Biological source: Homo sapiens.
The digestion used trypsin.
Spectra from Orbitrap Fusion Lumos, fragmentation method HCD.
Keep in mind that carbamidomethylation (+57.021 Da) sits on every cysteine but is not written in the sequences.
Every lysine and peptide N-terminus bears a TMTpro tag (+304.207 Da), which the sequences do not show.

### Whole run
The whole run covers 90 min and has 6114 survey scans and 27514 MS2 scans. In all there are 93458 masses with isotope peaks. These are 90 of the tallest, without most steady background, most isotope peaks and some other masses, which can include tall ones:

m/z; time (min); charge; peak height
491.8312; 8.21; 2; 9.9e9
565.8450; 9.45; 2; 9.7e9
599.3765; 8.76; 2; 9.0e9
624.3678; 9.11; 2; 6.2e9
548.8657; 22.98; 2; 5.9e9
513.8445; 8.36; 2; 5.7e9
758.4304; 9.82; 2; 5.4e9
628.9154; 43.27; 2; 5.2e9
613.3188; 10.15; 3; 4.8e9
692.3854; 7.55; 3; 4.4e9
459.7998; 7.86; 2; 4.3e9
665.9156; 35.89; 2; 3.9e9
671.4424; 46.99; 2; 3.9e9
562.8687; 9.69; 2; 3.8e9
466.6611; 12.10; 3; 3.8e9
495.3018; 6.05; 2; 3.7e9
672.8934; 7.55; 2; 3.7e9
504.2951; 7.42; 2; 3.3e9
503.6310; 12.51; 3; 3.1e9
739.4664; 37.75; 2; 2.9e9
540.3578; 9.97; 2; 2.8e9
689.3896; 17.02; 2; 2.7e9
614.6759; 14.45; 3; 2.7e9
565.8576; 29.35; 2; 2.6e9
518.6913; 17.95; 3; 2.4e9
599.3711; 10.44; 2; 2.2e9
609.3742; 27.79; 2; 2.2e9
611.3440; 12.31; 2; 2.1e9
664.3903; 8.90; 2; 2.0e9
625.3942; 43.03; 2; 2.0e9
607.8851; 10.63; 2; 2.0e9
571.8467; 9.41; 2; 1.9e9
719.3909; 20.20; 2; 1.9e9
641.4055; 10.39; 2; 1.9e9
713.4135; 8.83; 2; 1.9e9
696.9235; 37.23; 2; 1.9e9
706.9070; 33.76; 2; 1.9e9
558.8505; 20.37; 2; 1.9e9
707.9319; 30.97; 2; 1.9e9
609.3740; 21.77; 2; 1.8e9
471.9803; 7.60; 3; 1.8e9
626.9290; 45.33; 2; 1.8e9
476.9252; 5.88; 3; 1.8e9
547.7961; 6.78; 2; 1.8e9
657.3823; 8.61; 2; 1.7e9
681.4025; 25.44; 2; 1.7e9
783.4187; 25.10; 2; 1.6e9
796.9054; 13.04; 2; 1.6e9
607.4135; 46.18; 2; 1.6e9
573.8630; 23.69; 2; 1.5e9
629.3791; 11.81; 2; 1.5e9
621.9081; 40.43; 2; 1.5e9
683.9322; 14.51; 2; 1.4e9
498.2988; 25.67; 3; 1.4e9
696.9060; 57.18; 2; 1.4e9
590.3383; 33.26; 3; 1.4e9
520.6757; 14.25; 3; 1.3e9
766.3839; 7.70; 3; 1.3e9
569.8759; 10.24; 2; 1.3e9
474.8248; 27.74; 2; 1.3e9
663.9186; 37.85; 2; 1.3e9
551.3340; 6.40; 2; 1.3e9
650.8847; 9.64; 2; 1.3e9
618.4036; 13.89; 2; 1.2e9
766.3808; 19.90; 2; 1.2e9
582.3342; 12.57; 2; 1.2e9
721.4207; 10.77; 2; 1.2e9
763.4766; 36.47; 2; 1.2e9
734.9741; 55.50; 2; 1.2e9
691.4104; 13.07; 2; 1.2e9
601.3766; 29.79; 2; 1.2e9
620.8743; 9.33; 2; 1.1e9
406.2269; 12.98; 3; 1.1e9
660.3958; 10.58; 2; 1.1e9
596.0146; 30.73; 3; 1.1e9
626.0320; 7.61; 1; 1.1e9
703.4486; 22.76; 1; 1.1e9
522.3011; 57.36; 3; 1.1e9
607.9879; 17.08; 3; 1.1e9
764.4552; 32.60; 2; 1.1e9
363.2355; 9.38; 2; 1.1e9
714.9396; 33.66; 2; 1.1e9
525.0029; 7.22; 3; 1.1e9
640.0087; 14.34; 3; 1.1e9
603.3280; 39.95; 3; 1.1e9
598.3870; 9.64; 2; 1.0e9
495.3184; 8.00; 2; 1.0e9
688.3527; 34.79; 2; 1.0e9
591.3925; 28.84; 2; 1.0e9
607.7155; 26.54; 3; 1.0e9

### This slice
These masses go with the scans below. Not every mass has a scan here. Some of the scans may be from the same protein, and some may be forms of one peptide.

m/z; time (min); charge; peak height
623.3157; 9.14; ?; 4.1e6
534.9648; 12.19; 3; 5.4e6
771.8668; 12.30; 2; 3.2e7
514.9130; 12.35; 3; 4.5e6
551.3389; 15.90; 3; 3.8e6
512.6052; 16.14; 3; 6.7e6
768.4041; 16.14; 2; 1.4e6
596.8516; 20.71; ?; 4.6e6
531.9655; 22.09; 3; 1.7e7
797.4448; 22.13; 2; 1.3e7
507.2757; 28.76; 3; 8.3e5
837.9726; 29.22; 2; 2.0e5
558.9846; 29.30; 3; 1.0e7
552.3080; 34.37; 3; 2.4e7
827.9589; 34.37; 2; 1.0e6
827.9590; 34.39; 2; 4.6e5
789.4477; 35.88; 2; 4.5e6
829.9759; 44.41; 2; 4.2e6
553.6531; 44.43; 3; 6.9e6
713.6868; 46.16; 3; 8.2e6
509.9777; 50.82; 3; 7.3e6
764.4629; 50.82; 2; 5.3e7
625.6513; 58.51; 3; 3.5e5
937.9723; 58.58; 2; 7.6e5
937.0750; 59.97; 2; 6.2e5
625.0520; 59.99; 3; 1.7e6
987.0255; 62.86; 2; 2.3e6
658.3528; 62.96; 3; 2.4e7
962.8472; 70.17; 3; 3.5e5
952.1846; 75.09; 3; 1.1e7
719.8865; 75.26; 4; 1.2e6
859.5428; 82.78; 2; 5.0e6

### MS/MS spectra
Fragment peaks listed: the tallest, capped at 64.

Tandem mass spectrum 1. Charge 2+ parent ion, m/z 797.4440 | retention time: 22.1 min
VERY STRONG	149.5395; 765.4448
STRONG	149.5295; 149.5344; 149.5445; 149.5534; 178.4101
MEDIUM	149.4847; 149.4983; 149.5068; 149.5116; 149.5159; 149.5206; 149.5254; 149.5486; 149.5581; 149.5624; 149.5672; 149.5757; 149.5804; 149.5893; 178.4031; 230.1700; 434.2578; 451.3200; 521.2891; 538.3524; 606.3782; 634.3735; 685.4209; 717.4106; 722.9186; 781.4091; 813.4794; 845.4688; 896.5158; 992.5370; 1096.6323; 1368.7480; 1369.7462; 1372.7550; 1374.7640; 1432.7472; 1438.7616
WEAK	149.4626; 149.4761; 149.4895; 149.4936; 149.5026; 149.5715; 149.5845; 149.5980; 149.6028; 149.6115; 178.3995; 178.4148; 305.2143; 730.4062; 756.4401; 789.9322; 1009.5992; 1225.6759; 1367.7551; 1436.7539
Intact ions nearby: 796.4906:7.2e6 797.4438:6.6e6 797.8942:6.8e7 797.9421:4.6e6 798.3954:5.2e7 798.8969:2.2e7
Ions assigned: y1 451.3200 | y2 538.3524 | y3 685.4209 | y4 813.4794 | b1 434.2578 | b2 521.2891 | b3 634.3735 | b4 781.4091 | y5-64 896.5158 | y6-64 1009.5992 | y7-64 1096.6323 | b4-64 717.4106 | b5-64 845.4688 | b6-64 992.5370 | a3 606.3782 | precursor-64^2 765.4448 | tag ion 305.2143
Candidate: ESLM[+15.9949]QFSK - fairly confident
From: Regulator of nonsense transcripts 1 (UPF1, Q92900)

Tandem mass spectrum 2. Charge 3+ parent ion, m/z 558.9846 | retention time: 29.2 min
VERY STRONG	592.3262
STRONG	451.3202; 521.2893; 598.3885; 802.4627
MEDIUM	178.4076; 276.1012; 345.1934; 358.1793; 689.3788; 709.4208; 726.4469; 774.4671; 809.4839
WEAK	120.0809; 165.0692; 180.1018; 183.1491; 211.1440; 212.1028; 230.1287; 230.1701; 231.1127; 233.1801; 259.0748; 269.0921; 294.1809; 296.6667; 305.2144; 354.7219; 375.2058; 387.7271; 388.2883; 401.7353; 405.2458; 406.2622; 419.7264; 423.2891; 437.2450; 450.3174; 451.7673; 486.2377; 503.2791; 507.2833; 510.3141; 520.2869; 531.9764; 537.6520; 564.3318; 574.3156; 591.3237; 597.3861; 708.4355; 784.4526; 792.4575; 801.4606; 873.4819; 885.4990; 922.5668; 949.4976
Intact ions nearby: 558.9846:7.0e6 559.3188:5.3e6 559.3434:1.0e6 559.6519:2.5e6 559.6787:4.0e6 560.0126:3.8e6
Ions assigned: y1 451.3202 | y2 598.3885 | y3 726.4469 | y4 873.4819 | y4^2 437.2450 | b1 406.2622 | b2 521.2893 | b3 592.3262 | b4 689.3788 | b5 802.4627 | b6 949.4976 | y3-18 708.4355 | y3-17 709.4208 | y4-64 809.4839 | y4-64^2 405.2458 | y5-64 922.5668 | b2-18 503.2791 | b3-18 574.3156 | b5-18 784.4526 | b6-64 885.4990 | a3 564.3318 | a5 774.4671 | precursor-64^3 537.6520 | int(PL-28) 183.1491 | int(PL) 211.1440 | int(M[+15.9949]Q) 276.1012 | int(PLM[+15.9949]) 358.1793 | int(PLM[+15.9949]Q) 486.2377 | imm. F 120.0809 | tag ion 305.2144
Candidate: TDAPLM[+15.9949]QFK - confident
From: tRNA (guanine(27)-N(2))-dimethyltransferase (TRMT1L, Q7Z2T5)

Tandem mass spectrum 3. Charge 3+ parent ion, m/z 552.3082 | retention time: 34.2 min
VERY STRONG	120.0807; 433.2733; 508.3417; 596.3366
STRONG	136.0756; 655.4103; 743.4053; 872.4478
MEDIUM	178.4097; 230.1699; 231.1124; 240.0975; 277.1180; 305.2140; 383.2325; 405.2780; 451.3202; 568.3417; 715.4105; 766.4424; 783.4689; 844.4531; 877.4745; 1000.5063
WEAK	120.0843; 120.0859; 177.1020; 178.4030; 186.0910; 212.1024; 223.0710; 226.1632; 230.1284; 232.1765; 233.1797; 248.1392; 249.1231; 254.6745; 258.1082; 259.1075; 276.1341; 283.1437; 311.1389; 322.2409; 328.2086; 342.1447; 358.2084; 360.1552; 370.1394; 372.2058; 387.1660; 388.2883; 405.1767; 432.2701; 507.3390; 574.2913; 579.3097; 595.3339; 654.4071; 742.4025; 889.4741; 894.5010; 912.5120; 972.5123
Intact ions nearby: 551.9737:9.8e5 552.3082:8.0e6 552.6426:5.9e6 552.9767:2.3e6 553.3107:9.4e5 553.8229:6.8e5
Ions assigned: y1 451.3202 | y1^2 226.1632 | y2 508.3417 | y2^2 254.6745 | y3 655.4103 | y3^2 328.2086 | y4 783.4689 | y5 912.5120 | b1 433.2733 | b2 596.3366 | b3 743.4053 | b4 872.4478 | b5 1000.5063 | y4-17 766.4424 | y5-18 894.5010 | b2-17 579.3097 | a1 405.2780 | a2 568.3417 | a3 715.4105 | a4 844.4531 | a5 972.5123 | int(EQ-18) 240.0975 | int(QF-28) 248.1392 | int(FE-28) 249.1231 | int(EQ) 258.1082 | int(FE-18) 259.1075 | int(QF) 276.1341 | int(FE) 277.1180 | int(YF-28) 283.1437 | int(YF) 311.1389 | int(FEQ-18) 387.1660 | int(FEQ) 405.1767 | imm. F 120.0807 | imm. Y 136.0756 | tag ion 305.2140
Candidate: QYFEQFGK - confident
From: RNA-binding protein Musashi homolog 1 (MSI1, O43347) (or a close relative)

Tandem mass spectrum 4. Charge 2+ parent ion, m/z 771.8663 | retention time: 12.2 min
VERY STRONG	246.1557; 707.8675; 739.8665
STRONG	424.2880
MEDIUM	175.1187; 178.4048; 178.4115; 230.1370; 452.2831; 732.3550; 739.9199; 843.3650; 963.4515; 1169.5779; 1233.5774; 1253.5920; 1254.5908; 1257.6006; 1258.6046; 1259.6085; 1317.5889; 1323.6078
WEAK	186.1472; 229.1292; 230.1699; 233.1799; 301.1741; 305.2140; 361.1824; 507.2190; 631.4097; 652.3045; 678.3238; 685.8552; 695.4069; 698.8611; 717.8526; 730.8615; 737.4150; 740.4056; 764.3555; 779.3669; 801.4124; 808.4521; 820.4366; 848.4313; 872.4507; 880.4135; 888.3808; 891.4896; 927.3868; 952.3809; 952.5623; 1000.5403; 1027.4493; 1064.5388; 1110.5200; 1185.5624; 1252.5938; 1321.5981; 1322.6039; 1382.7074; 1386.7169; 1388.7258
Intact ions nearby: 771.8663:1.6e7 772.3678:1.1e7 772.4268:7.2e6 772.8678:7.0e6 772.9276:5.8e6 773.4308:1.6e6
Ions assigned: y1 175.1187 | y2 246.1557 | y3 361.1824 | y7 843.3650 | b1 452.2831 | b4 801.4124 | b5 872.4507 | y2-17 229.1292 | y4-17 507.2190 | y6-64 678.3238 | y7-64 779.3669 | y8-64 880.4135 | y8-17 927.3868 | y9-64 1027.4493 | b4-64 737.4150 | b5-64 808.4521 | b8-64 1233.5774 | a1 424.2880 | precursor-64^2 739.8665 | tag ion 305.2140
Candidate: FM[+15.9949]TTAM[+15.9949]YDAR - confident
From: Regulator of nonsense transcripts 1 (UPF1, Q92900)

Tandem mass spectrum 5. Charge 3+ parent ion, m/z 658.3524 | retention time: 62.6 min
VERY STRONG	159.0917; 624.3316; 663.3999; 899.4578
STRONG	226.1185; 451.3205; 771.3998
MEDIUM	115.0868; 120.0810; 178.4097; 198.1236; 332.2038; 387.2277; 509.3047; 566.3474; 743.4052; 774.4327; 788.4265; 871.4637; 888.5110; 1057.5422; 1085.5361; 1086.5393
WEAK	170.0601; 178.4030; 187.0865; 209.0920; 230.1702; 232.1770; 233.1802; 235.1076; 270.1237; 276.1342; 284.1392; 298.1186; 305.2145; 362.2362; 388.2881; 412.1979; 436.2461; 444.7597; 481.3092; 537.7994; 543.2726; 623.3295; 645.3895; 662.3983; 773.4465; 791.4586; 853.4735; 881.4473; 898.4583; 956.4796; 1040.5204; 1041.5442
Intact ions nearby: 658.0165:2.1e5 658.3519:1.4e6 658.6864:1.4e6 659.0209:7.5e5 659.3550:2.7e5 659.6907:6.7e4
Ions assigned: y1 451.3205 | y2 566.3474 | y3 663.3999 | y3^2 332.2038 | y4 791.4586 | y5 888.5110 | y5^2 444.7597 | y6^2 537.7994 | b1 362.2362 | b2 509.3047 | b3 624.3316 | b4 771.3998 | b5 899.4578 | b6 1085.5361 | y3-18 645.3895 | y4-18 773.4465 | y4-17 774.4327 | y4-18^2 387.2277 | y5-17^2 436.2461 | b5-18 881.4473 | a2 481.3092 | a4 743.4052 | a5 871.4637 | a6 1057.5422 | int(PQ-28) 198.1236 | int(PQ) 226.1185 | int(FQ) 276.1342 | int(WP) 284.1392 | int(QWP) 412.1979 | imm. F 120.0810 | imm. W 159.0917 | tag ion 305.2145 | b6 iso1 1086.5393
Candidate: GFDFQWPQPDK - confident
From: Regulator of nonsense transcripts 1 (UPF1, Q92900)

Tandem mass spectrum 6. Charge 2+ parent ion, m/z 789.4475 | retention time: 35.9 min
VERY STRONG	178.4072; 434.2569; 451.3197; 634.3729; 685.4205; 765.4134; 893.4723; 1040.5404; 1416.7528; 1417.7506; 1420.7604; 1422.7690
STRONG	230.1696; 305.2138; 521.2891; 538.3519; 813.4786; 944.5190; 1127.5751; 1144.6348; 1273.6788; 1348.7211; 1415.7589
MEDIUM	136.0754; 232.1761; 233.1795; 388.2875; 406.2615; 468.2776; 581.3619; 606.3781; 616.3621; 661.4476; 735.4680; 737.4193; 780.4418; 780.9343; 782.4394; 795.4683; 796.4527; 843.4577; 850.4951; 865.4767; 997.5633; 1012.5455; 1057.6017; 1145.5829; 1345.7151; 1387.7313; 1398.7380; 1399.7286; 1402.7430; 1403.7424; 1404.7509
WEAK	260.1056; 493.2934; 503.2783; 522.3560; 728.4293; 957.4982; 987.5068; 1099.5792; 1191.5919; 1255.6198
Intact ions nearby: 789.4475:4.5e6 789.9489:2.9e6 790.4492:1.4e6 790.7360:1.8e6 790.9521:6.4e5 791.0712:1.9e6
Compared with scan 1, this peptide measures about 15.99 Da lighter. The peaks in common include scan 1's b1, b2, b3, y1, y2, y3 and y4. Moved by the same mass: scan 1's b4 to 765.4134.
Ions assigned: y1 451.3197 | y2 538.3519 | y3 685.4205 | y4 813.4786 | y5 944.5190 | y6 1057.6017 | y7 1144.6348 | b1 434.2569 | b2 521.2891 | b3 634.3729 | b4 765.4134 | b5 893.4723 | b6 1040.5404 | b7 1127.5751 | y4-18 795.4683 | y4-17 796.4527 | b2-18 503.2783 | b3-18 616.3621 | a1 406.2615 | a2 493.2934 | a3 606.3781 | a4 737.4193 | a5 865.4767 | a6 1012.5455 | a7 1099.5792 | precursor-18^2 780.4418 | precursor-17^2 780.9343 | int(MQ) 260.1056 | tag ion 305.2138
Candidate: ESLMQFSK - confident
From: Regulator of nonsense transcripts 1 (UPF1, Q92900)

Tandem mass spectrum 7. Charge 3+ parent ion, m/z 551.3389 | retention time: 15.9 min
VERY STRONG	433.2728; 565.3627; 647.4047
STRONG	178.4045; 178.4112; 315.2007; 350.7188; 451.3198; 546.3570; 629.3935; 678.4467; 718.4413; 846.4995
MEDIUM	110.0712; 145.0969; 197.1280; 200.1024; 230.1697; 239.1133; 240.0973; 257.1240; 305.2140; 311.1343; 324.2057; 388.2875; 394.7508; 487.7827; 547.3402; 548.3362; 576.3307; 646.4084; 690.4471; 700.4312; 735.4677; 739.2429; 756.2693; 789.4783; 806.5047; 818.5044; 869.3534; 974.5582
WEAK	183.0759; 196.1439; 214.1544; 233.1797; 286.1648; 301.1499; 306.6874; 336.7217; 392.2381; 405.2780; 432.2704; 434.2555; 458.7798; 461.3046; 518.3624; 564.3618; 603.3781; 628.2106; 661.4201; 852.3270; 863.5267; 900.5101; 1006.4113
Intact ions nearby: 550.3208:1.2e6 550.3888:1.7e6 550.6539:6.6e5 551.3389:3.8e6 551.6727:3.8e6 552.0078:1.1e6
Ions assigned: y1 451.3198 | y2 565.3627 | y3 678.4467 | y4 806.5047 | b1 433.2728 | b2 546.3570 | b3 647.4047 | b4 718.4413 | b5 846.4995 | b6 974.5582 | y2-17 548.3362 | y3-17 661.4201 | y4-17 789.4783 | b3-18 629.3935 | b4-18 700.4312 | a1 405.2780 | a2 518.3624 | a4 690.4471 | a5 818.5044 | int(AQ) 200.1024 | int(QQ) 257.1240 | int(TAQ) 301.1499 | tag ion 305.2140
Candidate: QITAQQINK - confident
From: Regulator of nonsense transcripts 1 (UPF1, Q92900)

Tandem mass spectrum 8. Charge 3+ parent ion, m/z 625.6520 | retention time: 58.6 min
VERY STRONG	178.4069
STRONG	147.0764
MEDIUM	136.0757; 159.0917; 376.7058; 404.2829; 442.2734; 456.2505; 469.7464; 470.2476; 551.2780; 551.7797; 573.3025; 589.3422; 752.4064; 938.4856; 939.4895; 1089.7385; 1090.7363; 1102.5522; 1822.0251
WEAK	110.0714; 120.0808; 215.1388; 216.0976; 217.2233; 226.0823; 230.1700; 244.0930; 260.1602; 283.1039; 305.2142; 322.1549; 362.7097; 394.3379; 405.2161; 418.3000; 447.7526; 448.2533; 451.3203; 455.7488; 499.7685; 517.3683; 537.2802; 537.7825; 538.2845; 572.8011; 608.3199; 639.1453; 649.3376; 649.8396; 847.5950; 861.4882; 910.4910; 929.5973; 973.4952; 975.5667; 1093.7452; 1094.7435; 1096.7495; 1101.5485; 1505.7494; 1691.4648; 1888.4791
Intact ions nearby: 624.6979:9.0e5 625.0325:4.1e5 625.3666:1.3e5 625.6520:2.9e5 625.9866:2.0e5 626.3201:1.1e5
Ions assigned: y1 147.0764 | y2 260.1602 | b1 442.2734 | b2 589.3422 | b3 752.4064 | b3^2 376.7058 | b4 938.4856 | b4^2 469.7464 | b5 1101.5485 | b5^2 551.2780 | b7-18^2 649.3376 | a4 910.4910 | imm. H 110.0714 | imm. F 120.0808 | imm. Y 136.0757 | imm. W 159.0917 | tag ion 305.2142 | b7-18^2 iso1 649.8396
Candidate: HFYWYLTNEGIQ - confident
From: Small ribosomal subunit protein eS10 (RPS10, P46783)

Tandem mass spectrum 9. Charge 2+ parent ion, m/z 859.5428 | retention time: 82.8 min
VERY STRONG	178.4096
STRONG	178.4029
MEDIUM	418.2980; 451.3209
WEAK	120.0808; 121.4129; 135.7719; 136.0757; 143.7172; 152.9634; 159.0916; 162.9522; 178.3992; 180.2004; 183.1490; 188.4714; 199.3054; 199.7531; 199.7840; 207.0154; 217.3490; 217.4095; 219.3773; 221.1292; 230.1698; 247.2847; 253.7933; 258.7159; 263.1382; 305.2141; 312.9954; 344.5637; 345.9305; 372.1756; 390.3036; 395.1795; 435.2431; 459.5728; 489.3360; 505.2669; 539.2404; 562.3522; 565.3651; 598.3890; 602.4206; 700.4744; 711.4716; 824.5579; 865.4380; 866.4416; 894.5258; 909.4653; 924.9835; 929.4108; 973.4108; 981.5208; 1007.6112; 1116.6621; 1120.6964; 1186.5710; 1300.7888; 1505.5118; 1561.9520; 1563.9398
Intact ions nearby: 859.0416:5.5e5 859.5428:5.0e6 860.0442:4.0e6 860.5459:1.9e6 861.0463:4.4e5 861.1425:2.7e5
Ions assigned: y1 451.3209 | y2 598.3890 | y3 711.4716 | y4 824.5579 | y6 1116.6621 | y8 1300.7888 | b1 418.2980 | b2 489.3360 | b3 602.4206 | b5 894.5258 | b6 1007.6112 | b7 1120.6964 | a1 390.3036 | imm. F 120.0808 | imm. Y 136.0757 | tag ion 305.2141
Candidate: IAIYELLFK - confident
From: Small ribosomal subunit protein eS10 (RPS10, P46783)

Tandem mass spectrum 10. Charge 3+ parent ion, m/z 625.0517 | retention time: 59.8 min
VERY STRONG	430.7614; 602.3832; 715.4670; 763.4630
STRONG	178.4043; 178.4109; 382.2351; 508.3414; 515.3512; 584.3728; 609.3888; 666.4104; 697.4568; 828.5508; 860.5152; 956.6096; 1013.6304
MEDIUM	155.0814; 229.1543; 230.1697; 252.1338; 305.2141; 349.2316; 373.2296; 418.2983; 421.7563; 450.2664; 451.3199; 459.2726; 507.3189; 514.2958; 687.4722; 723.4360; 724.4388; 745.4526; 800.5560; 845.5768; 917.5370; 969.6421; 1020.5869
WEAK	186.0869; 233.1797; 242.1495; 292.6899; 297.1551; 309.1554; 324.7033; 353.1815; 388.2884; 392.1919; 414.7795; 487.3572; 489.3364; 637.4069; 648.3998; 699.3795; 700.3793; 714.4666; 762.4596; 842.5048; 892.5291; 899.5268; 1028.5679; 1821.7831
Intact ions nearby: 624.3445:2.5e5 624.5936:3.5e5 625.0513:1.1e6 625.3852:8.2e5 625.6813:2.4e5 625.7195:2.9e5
Ions assigned: y1 451.3199 | y2 508.3414 | y3 609.3888 | y4 666.4104 | y5 763.4630 | y5^2 382.2351 | y6 860.5152 | y6^2 430.7614 | y7 917.5370 | y7^2 459.2726 | b2 515.3512 | b3 602.3832 | b4 715.4670 | b5 828.5508 | b6 956.6096 | b7 1013.6304 | y4-18 648.3998 | y4-18^2 324.7033 | y5-18 745.4526 | y5-18^2 373.2296 | y6-18 842.5048 | y6-18^2 421.7563 | y7-18 899.5268 | y7-18^2 450.2664 | y8-17 1028.5679 | y8-18^2 514.2958 | b3-18 584.3728 | b4-18 697.4568 | a2 487.3572 | a4 687.4722 | a5 800.5560 | int(GP) 155.0814 | int(QG) 186.0869 | int(IQ) 242.1495 | int(GPP) 252.1338 | int(GPPG) 309.1554 | int(PPGT) 353.1815 | tag ion 305.2141
Candidate: PLSLIQGPPGTGK - fairly confident
From: Regulator of nonsense transcripts 1 (UPF1, Q92900)

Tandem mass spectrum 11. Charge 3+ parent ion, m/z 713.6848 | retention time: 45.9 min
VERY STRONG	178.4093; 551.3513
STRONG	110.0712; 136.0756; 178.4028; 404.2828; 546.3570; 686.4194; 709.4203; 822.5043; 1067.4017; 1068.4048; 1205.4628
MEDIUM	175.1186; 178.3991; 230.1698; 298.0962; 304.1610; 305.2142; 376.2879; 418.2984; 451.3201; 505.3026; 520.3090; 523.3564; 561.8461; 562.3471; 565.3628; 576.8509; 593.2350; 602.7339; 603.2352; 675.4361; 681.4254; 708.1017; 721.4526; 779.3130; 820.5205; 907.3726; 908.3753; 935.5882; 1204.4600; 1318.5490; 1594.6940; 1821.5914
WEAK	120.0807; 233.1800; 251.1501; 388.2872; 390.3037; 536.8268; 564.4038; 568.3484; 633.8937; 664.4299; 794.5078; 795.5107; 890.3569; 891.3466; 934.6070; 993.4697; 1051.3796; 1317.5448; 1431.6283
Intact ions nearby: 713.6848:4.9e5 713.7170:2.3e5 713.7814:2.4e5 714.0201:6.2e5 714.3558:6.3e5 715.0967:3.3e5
Ions assigned: y1 175.1186 | y2 304.1610 | y4 593.2350 | y5 779.3130 | y6 907.3726 | y7 1067.4017 | y8 1204.4600 | y8^2 602.7339 | y9 1317.5448 | b1 418.2984 | b2 546.3570 | b3 709.4203 | b4 822.5043 | b5 935.5882 | b6^2 536.8268 | a1 390.3037 | a3 681.4254 | a4 794.5078 | imm. H 110.0712 | imm. Y 136.0756 | tag ion 305.2142
Candidate: IQYLIHCQWCEER - confident
From: tRNA (guanine(27)-N(2))-dimethyltransferase (TRMT1L, Q7Z2T5)

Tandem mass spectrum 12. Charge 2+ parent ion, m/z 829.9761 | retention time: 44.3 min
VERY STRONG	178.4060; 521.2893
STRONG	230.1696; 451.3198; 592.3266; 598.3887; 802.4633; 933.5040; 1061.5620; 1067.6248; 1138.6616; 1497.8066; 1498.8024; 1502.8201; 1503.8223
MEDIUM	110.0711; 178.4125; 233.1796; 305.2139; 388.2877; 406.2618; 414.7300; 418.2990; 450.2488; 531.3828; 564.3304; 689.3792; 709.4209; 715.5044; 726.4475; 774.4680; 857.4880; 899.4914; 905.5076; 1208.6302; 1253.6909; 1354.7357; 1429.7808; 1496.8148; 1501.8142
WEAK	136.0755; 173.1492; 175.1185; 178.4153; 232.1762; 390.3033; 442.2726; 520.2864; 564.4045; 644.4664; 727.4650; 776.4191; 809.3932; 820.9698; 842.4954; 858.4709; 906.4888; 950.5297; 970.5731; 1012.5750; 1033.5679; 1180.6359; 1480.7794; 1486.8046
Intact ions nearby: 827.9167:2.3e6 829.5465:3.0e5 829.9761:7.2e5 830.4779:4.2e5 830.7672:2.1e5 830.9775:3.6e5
Against scan 2, the neutral mass is about 15.99 Da lighter. Recurring here: scan 2's b1, b2, b3, b4, b5, y1, y2 and y3. Shifted by that mass: that scan's b6 to 933.5040, y4 to 857.4880.
Ions assigned: y1 451.3198 | y2 598.3887 | y3 726.4475 | y4 857.4880 | y5 970.5731 | y6 1067.6248 | y7 1138.6616 | y8 1253.6909 | b1 406.2618 | b2 521.2893 | b3 592.3266 | b4 689.3792 | b5 802.4633 | b6 933.5040 | b7 1061.5620 | b8 1208.6302 | y3-17 709.4209 | a3 564.3304 | a5 774.4680 | a6 905.5076 | a7 1033.5679 | a8 1180.6359 | precursor-18^2 820.9698 | tag ion 305.2139
Candidate: TDAPLMQFK - confident
From: tRNA (guanine(27)-N(2))-dimethyltransferase (TRMT1L, Q7Z2T5)

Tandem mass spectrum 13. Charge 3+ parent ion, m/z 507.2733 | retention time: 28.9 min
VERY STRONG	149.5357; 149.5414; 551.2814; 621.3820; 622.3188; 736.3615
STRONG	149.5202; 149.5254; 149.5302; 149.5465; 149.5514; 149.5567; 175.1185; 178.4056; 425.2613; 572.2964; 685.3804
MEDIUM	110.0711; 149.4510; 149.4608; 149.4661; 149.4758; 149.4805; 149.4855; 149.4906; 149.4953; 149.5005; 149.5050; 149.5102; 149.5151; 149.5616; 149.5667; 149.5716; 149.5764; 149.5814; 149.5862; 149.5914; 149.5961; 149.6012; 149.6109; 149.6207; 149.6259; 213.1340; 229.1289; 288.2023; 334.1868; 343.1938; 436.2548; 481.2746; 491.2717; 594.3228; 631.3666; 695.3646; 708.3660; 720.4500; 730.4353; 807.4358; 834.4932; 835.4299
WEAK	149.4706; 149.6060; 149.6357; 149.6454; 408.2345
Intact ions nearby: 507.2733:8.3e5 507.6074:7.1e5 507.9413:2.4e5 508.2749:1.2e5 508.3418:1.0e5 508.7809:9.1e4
Ions assigned: y1 175.1185 | y2 288.2023 | y3 425.2613 | y3^2 213.1340 | y4 572.2964 | y5 685.3804 | y5^2 343.1938 | b1 436.2548 | b2 551.2814 | b3 622.3188 | b4 736.3615 | b5 835.4299 | y3-17 408.2345 | y5-64 621.3820 | y6-64 720.4500 | y7-64 834.4932 | a3 594.3228 | a4 708.3660 | a5 807.4358 | imm. H 110.0711
Candidate: MDANVLM[+15.9949]HLR - confident
From: tRNA (guanine(27)-N(2))-dimethyltransferase (TRMT1L, Q7Z2T5)

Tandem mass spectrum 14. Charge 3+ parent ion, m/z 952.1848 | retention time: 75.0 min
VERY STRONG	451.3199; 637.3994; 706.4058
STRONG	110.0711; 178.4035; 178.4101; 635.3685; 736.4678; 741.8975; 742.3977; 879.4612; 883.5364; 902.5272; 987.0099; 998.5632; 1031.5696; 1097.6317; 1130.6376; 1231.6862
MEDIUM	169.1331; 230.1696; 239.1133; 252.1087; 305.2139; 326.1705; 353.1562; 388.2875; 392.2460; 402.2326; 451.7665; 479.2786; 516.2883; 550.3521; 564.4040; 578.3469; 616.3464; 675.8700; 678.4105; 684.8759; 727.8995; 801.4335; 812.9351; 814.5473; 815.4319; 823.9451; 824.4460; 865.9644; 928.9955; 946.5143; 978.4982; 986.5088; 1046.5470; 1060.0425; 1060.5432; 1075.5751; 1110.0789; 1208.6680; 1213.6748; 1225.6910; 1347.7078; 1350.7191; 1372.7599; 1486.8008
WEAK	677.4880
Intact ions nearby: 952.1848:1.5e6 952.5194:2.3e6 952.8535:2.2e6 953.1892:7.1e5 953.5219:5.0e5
Ions assigned: y1 451.3199 | y2 637.3994 | y3 736.4678 | y4 883.5364 | y5 998.5632 | y6 1097.6317 | y7 1225.6910 | y8 1372.7599 | y9 1486.8008 | b1 392.2460 | b2 479.2786 | b3 578.3469 | b4 635.3685 | b5 706.4058 | b7 902.5272 | b8 1031.5696 | b9 1130.6376 | b10 1231.6862 | b11^2 684.8759 | b12^2 741.8975 | b13^2 815.4319 | b14^2 879.4612 | b15^2 928.9955 | b16^2 986.5088 | b17^2 1060.0425 | y7-17 1208.6680 | b10-18 1213.6748 | b11-18^2 675.8700 | a3 550.3521 | a5 678.4105 | precursor-17^3 946.5143 | int(TH) 239.1133 | int(HN) 252.1087 | int(PVE) 326.1705 | int(THN) 353.1562 | imm. H 110.0711 | tag ion 305.2139 | b12^2 iso1 742.3977 | b16^2 iso1 987.0099 | b17^2 iso1 1060.5432
Candidate: SSVGAPVEVTHNFQVDFVWK - confident
From: Regulator of nonsense transcripts 1 (UPF1, Q92900)

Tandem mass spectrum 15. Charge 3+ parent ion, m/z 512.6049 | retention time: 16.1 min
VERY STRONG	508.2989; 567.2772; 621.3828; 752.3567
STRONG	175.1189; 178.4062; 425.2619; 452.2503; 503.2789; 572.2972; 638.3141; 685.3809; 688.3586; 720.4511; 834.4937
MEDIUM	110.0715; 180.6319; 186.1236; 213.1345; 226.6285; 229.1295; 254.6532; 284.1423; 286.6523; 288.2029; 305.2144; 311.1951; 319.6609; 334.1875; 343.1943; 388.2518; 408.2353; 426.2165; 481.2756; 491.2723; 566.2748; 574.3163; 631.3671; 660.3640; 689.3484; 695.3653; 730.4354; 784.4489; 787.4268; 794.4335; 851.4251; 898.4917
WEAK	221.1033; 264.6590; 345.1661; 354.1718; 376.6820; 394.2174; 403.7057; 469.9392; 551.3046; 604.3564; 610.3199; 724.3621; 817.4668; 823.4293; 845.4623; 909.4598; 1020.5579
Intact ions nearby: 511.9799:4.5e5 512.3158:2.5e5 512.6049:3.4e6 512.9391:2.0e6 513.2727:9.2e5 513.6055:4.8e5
Against scan 13, the neutral mass is about 15.99 Da heavier. Shared peaks include that scan's y1, y2, y3, y3^2, y4, y5 and y5^2. Shifted by that mass: that scan's b1 to 452.2503, b2 to 567.2772, b3 to 638.3141, b4 to 752.3567, b5 to 851.4251.
Ions assigned: y1 175.1189 | y2 288.2029 | y3 425.2619 | y3^2 213.1345 | y4 572.2972 | y4^2 286.6523 | y5 685.3809 | y5^2 343.1943 | y6 784.4489 | y7 898.4917 | b1 452.2503 | b2 567.2772 | b3 638.3141 | b4 752.3567 | b5 851.4251 | y3-17 408.2353 | y4-64 508.2989 | y4-64^2 254.6532 | y5-64 621.3828 | y5-64^2 311.1951 | y6-64 720.4511 | y7-64 834.4937 | y9-64 1020.5579 | b2-64 503.2789 | b3-64 574.3163 | b4-64 688.3586 | b5-64 787.4268 | a3 610.3199 | a4 724.3621 | a5 823.4293 | precursor-64^3 491.2723 | imm. H 110.0715 | tag ion 305.2144
Candidate: M[+15.9949]DANVLM[+15.9949]HLR - confident
From: tRNA (guanine(27)-N(2))-dimethyltransferase (TRMT1L, Q7Z2T5)

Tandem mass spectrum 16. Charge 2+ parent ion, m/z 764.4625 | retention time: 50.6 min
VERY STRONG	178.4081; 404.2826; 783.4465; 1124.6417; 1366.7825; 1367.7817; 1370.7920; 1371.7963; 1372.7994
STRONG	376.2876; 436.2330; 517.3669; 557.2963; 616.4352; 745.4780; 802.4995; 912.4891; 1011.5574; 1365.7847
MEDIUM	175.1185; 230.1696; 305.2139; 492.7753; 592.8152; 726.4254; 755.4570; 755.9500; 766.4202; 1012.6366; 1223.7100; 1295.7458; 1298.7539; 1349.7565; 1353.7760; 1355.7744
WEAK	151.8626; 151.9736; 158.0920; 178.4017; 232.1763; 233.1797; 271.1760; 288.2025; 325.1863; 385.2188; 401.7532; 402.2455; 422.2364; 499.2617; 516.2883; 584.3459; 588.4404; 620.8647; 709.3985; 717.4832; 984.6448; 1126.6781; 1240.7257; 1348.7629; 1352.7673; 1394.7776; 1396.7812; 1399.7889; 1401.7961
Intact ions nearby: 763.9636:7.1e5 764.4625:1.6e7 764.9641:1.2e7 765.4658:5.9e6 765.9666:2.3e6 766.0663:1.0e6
Ions assigned: y1 175.1185 | y2 288.2025 | y3 402.2455 | y4 516.2883 | y6 726.4254 | y7 783.4465 | y8 912.4891 | y9 1011.5574 | y10 1124.6417 | b1 404.2826 | b2 517.3669 | b3 616.4352 | b4 745.4780 | b5 802.4995 | b7 1012.6366 | b8 1126.6781 | b9 1240.7257 | y1-17 158.0920 | y2-17 271.1760 | y3-17 385.2188 | y4-17 499.2617 | y6-17 709.3985 | y7-17 766.4202 | a1 376.2876 | a3 588.4404 | a4 717.4832 | a7 984.6448 | precursor-18^2 755.4570 | precursor-17^2 755.9500 | int(PLN) 325.1863 | tag ion 305.2139
Candidate: VLVEGPLNNLR - confident
From: Regulator of nonsense transcripts 1 (UPF1, Q92900)

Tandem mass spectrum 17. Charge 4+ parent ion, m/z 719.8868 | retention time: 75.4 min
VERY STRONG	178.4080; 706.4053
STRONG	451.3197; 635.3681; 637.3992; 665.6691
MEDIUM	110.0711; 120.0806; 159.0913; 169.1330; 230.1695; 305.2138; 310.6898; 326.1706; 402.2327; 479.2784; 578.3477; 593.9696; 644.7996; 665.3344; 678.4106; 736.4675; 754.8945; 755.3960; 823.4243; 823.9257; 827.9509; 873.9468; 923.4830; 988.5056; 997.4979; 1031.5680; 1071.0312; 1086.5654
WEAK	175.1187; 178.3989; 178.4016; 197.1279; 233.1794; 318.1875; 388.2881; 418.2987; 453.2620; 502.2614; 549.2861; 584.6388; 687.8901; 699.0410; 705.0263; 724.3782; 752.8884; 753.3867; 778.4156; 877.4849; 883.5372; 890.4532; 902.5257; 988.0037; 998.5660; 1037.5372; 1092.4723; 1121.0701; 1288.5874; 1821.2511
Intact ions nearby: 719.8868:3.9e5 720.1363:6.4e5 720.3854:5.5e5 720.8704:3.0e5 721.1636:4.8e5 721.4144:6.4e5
Ions assigned: no ion series assigned
Candidate: unknown

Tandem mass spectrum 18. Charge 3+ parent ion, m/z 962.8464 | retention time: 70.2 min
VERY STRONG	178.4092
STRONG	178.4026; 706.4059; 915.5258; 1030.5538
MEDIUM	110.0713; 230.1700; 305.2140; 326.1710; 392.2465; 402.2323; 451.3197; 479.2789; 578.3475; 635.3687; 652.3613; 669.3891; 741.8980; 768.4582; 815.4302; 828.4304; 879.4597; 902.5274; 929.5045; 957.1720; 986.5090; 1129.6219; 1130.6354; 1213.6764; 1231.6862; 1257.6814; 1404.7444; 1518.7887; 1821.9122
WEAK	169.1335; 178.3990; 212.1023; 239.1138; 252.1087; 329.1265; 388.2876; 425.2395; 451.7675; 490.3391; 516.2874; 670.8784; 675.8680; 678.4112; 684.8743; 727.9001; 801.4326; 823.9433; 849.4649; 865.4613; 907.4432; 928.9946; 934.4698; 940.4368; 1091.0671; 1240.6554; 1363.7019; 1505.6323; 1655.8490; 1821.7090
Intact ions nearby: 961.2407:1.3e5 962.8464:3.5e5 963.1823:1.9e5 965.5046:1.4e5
Compared with scan 14, this peptide measures about 31.98 Da heavier. Recurring here: scan 14's b10, b11^2, b12^2, b13^2, b14^2, b15^2, b16^2 and y1. Shifted by that mass: scan 14's y2 to 669.3891, y3 to 768.4582, y4 to 915.5258, y5 to 1030.5538, y6 to 1129.6219.
Ions assigned: y1 451.3197 | y2 669.3891 | y3 768.4582 | y4 915.5258 | y5 1030.5538 | y6 1129.6219 | y7 1257.6814 | y8 1404.7444 | y9 1518.7887 | y10 1655.8490 | y10^2 828.4304 | y15^2 1091.0671 | b1 392.2465 | b2 479.2789 | b3 578.3475 | b4 635.3687 | b5 706.4059 | b7 902.5274 | b9 1130.6354 | b10 1231.6862 | b11^2 684.8743 | b12^2 741.8980 | b13^2 815.4302 | b14^2 879.4597 | b15^2 928.9946 | b16^2 986.5090 | y2-17 652.3613 | y7-17 1240.6554 | b10-18 1213.6764 | b11-18^2 675.8680 | a5 678.4112 | precursor-17^3 957.1720 | int(TH) 239.1138 | int(HN) 252.1087 | int(PVE) 326.1710 | int(PVEV) 425.2395 | imm. H 110.0713 | tag ion 305.2140 | b15^2 iso1 929.5045
Candidate: SSVGAPVEVTHNFQVDFVW[+31.9898]K - fairly confident
From: Regulator of nonsense transcripts 1 (UPF1, Q92900)

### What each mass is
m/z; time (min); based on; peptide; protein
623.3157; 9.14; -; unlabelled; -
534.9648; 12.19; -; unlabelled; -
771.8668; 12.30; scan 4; FM[+15.9949]TTAM[+15.9949]YDAR; UPF1
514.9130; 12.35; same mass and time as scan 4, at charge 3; FM[+15.9949]TTAM[+15.9949]YDAR; UPF1
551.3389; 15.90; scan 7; QITAQQINK; UPF1
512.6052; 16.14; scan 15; M[+15.9949]DANVLM[+15.9949]HLR; TRMT1L
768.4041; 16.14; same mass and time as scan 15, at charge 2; M[+15.9949]DANVLM[+15.9949]HLR; TRMT1L
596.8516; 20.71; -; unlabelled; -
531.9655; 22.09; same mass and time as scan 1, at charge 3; ESLM[+15.9949]QFSK; UPF1
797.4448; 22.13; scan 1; ESLM[+15.9949]QFSK; UPF1
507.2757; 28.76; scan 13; MDANVLM[+15.9949]HLR; TRMT1L
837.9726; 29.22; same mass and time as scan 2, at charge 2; TDAPLM[+15.9949]QFK; TRMT1L
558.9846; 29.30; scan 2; TDAPLM[+15.9949]QFK; TRMT1L
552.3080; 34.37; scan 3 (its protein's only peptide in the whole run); QYFEQFGK; MSI1 (or a close relative) (rests on one peptide)
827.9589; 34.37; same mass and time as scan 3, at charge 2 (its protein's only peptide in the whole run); QYFEQFGK; MSI1 (or a close relative) (rests on one peptide)
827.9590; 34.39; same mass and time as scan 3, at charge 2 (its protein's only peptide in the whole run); QYFEQFGK; MSI1 (or a close relative) (rests on one peptide)
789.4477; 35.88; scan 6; ESLMQFSK; UPF1
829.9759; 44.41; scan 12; TDAPLMQFK; TRMT1L
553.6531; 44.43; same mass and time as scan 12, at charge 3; TDAPLMQFK; TRMT1L
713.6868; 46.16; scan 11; IQYLIHCQWCEER; TRMT1L
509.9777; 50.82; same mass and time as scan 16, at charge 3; VLVEGPLNNLR; UPF1
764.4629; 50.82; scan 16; VLVEGPLNNLR; UPF1
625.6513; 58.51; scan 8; HFYWYLTNEGIQ; RPS10
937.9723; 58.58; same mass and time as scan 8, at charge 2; HFYWYLTNEGIQ; RPS10
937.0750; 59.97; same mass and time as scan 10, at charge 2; PLSLIQGPPGTGK; UPF1
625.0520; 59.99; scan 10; PLSLIQGPPGTGK; UPF1
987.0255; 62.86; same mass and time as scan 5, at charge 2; GFDFQWPQPDK; UPF1
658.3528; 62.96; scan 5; GFDFQWPQPDK; UPF1
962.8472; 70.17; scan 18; SSVGAPVEVTHNFQVDFVW[+31.9898]K; UPF1
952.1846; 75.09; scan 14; SSVGAPVEVTHNFQVDFVWK; UPF1
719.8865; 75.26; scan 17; unlabelled; -
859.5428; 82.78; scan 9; IAIYELLFK; RPS10

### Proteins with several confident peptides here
- Scans 1, 4, 5, 6, 7, 10, 14, 16 and 18: 7 peptides of Regulator of nonsense transcripts 1 (UPF1, Q92900). These scans cover residues 256-264, 408-427, 497-509, 745-755, 908-926 and 940-949 of its 1129 residues.
- Scans 2, 11, 12, 13 and 15: 3 peptides of tRNA (guanine(27)-N(2))-dimethyltransferase (TRMT1L, Q7Z2T5). These scans cover residues 356-365, 482-494 and 677-685 of its 733 residues.
- Scans 8 and 9: 2 peptides of Small ribosomal subunit protein eS10 (RPS10, P46783). These scans cover residues 9-17 and 66-77 of its 165 residues.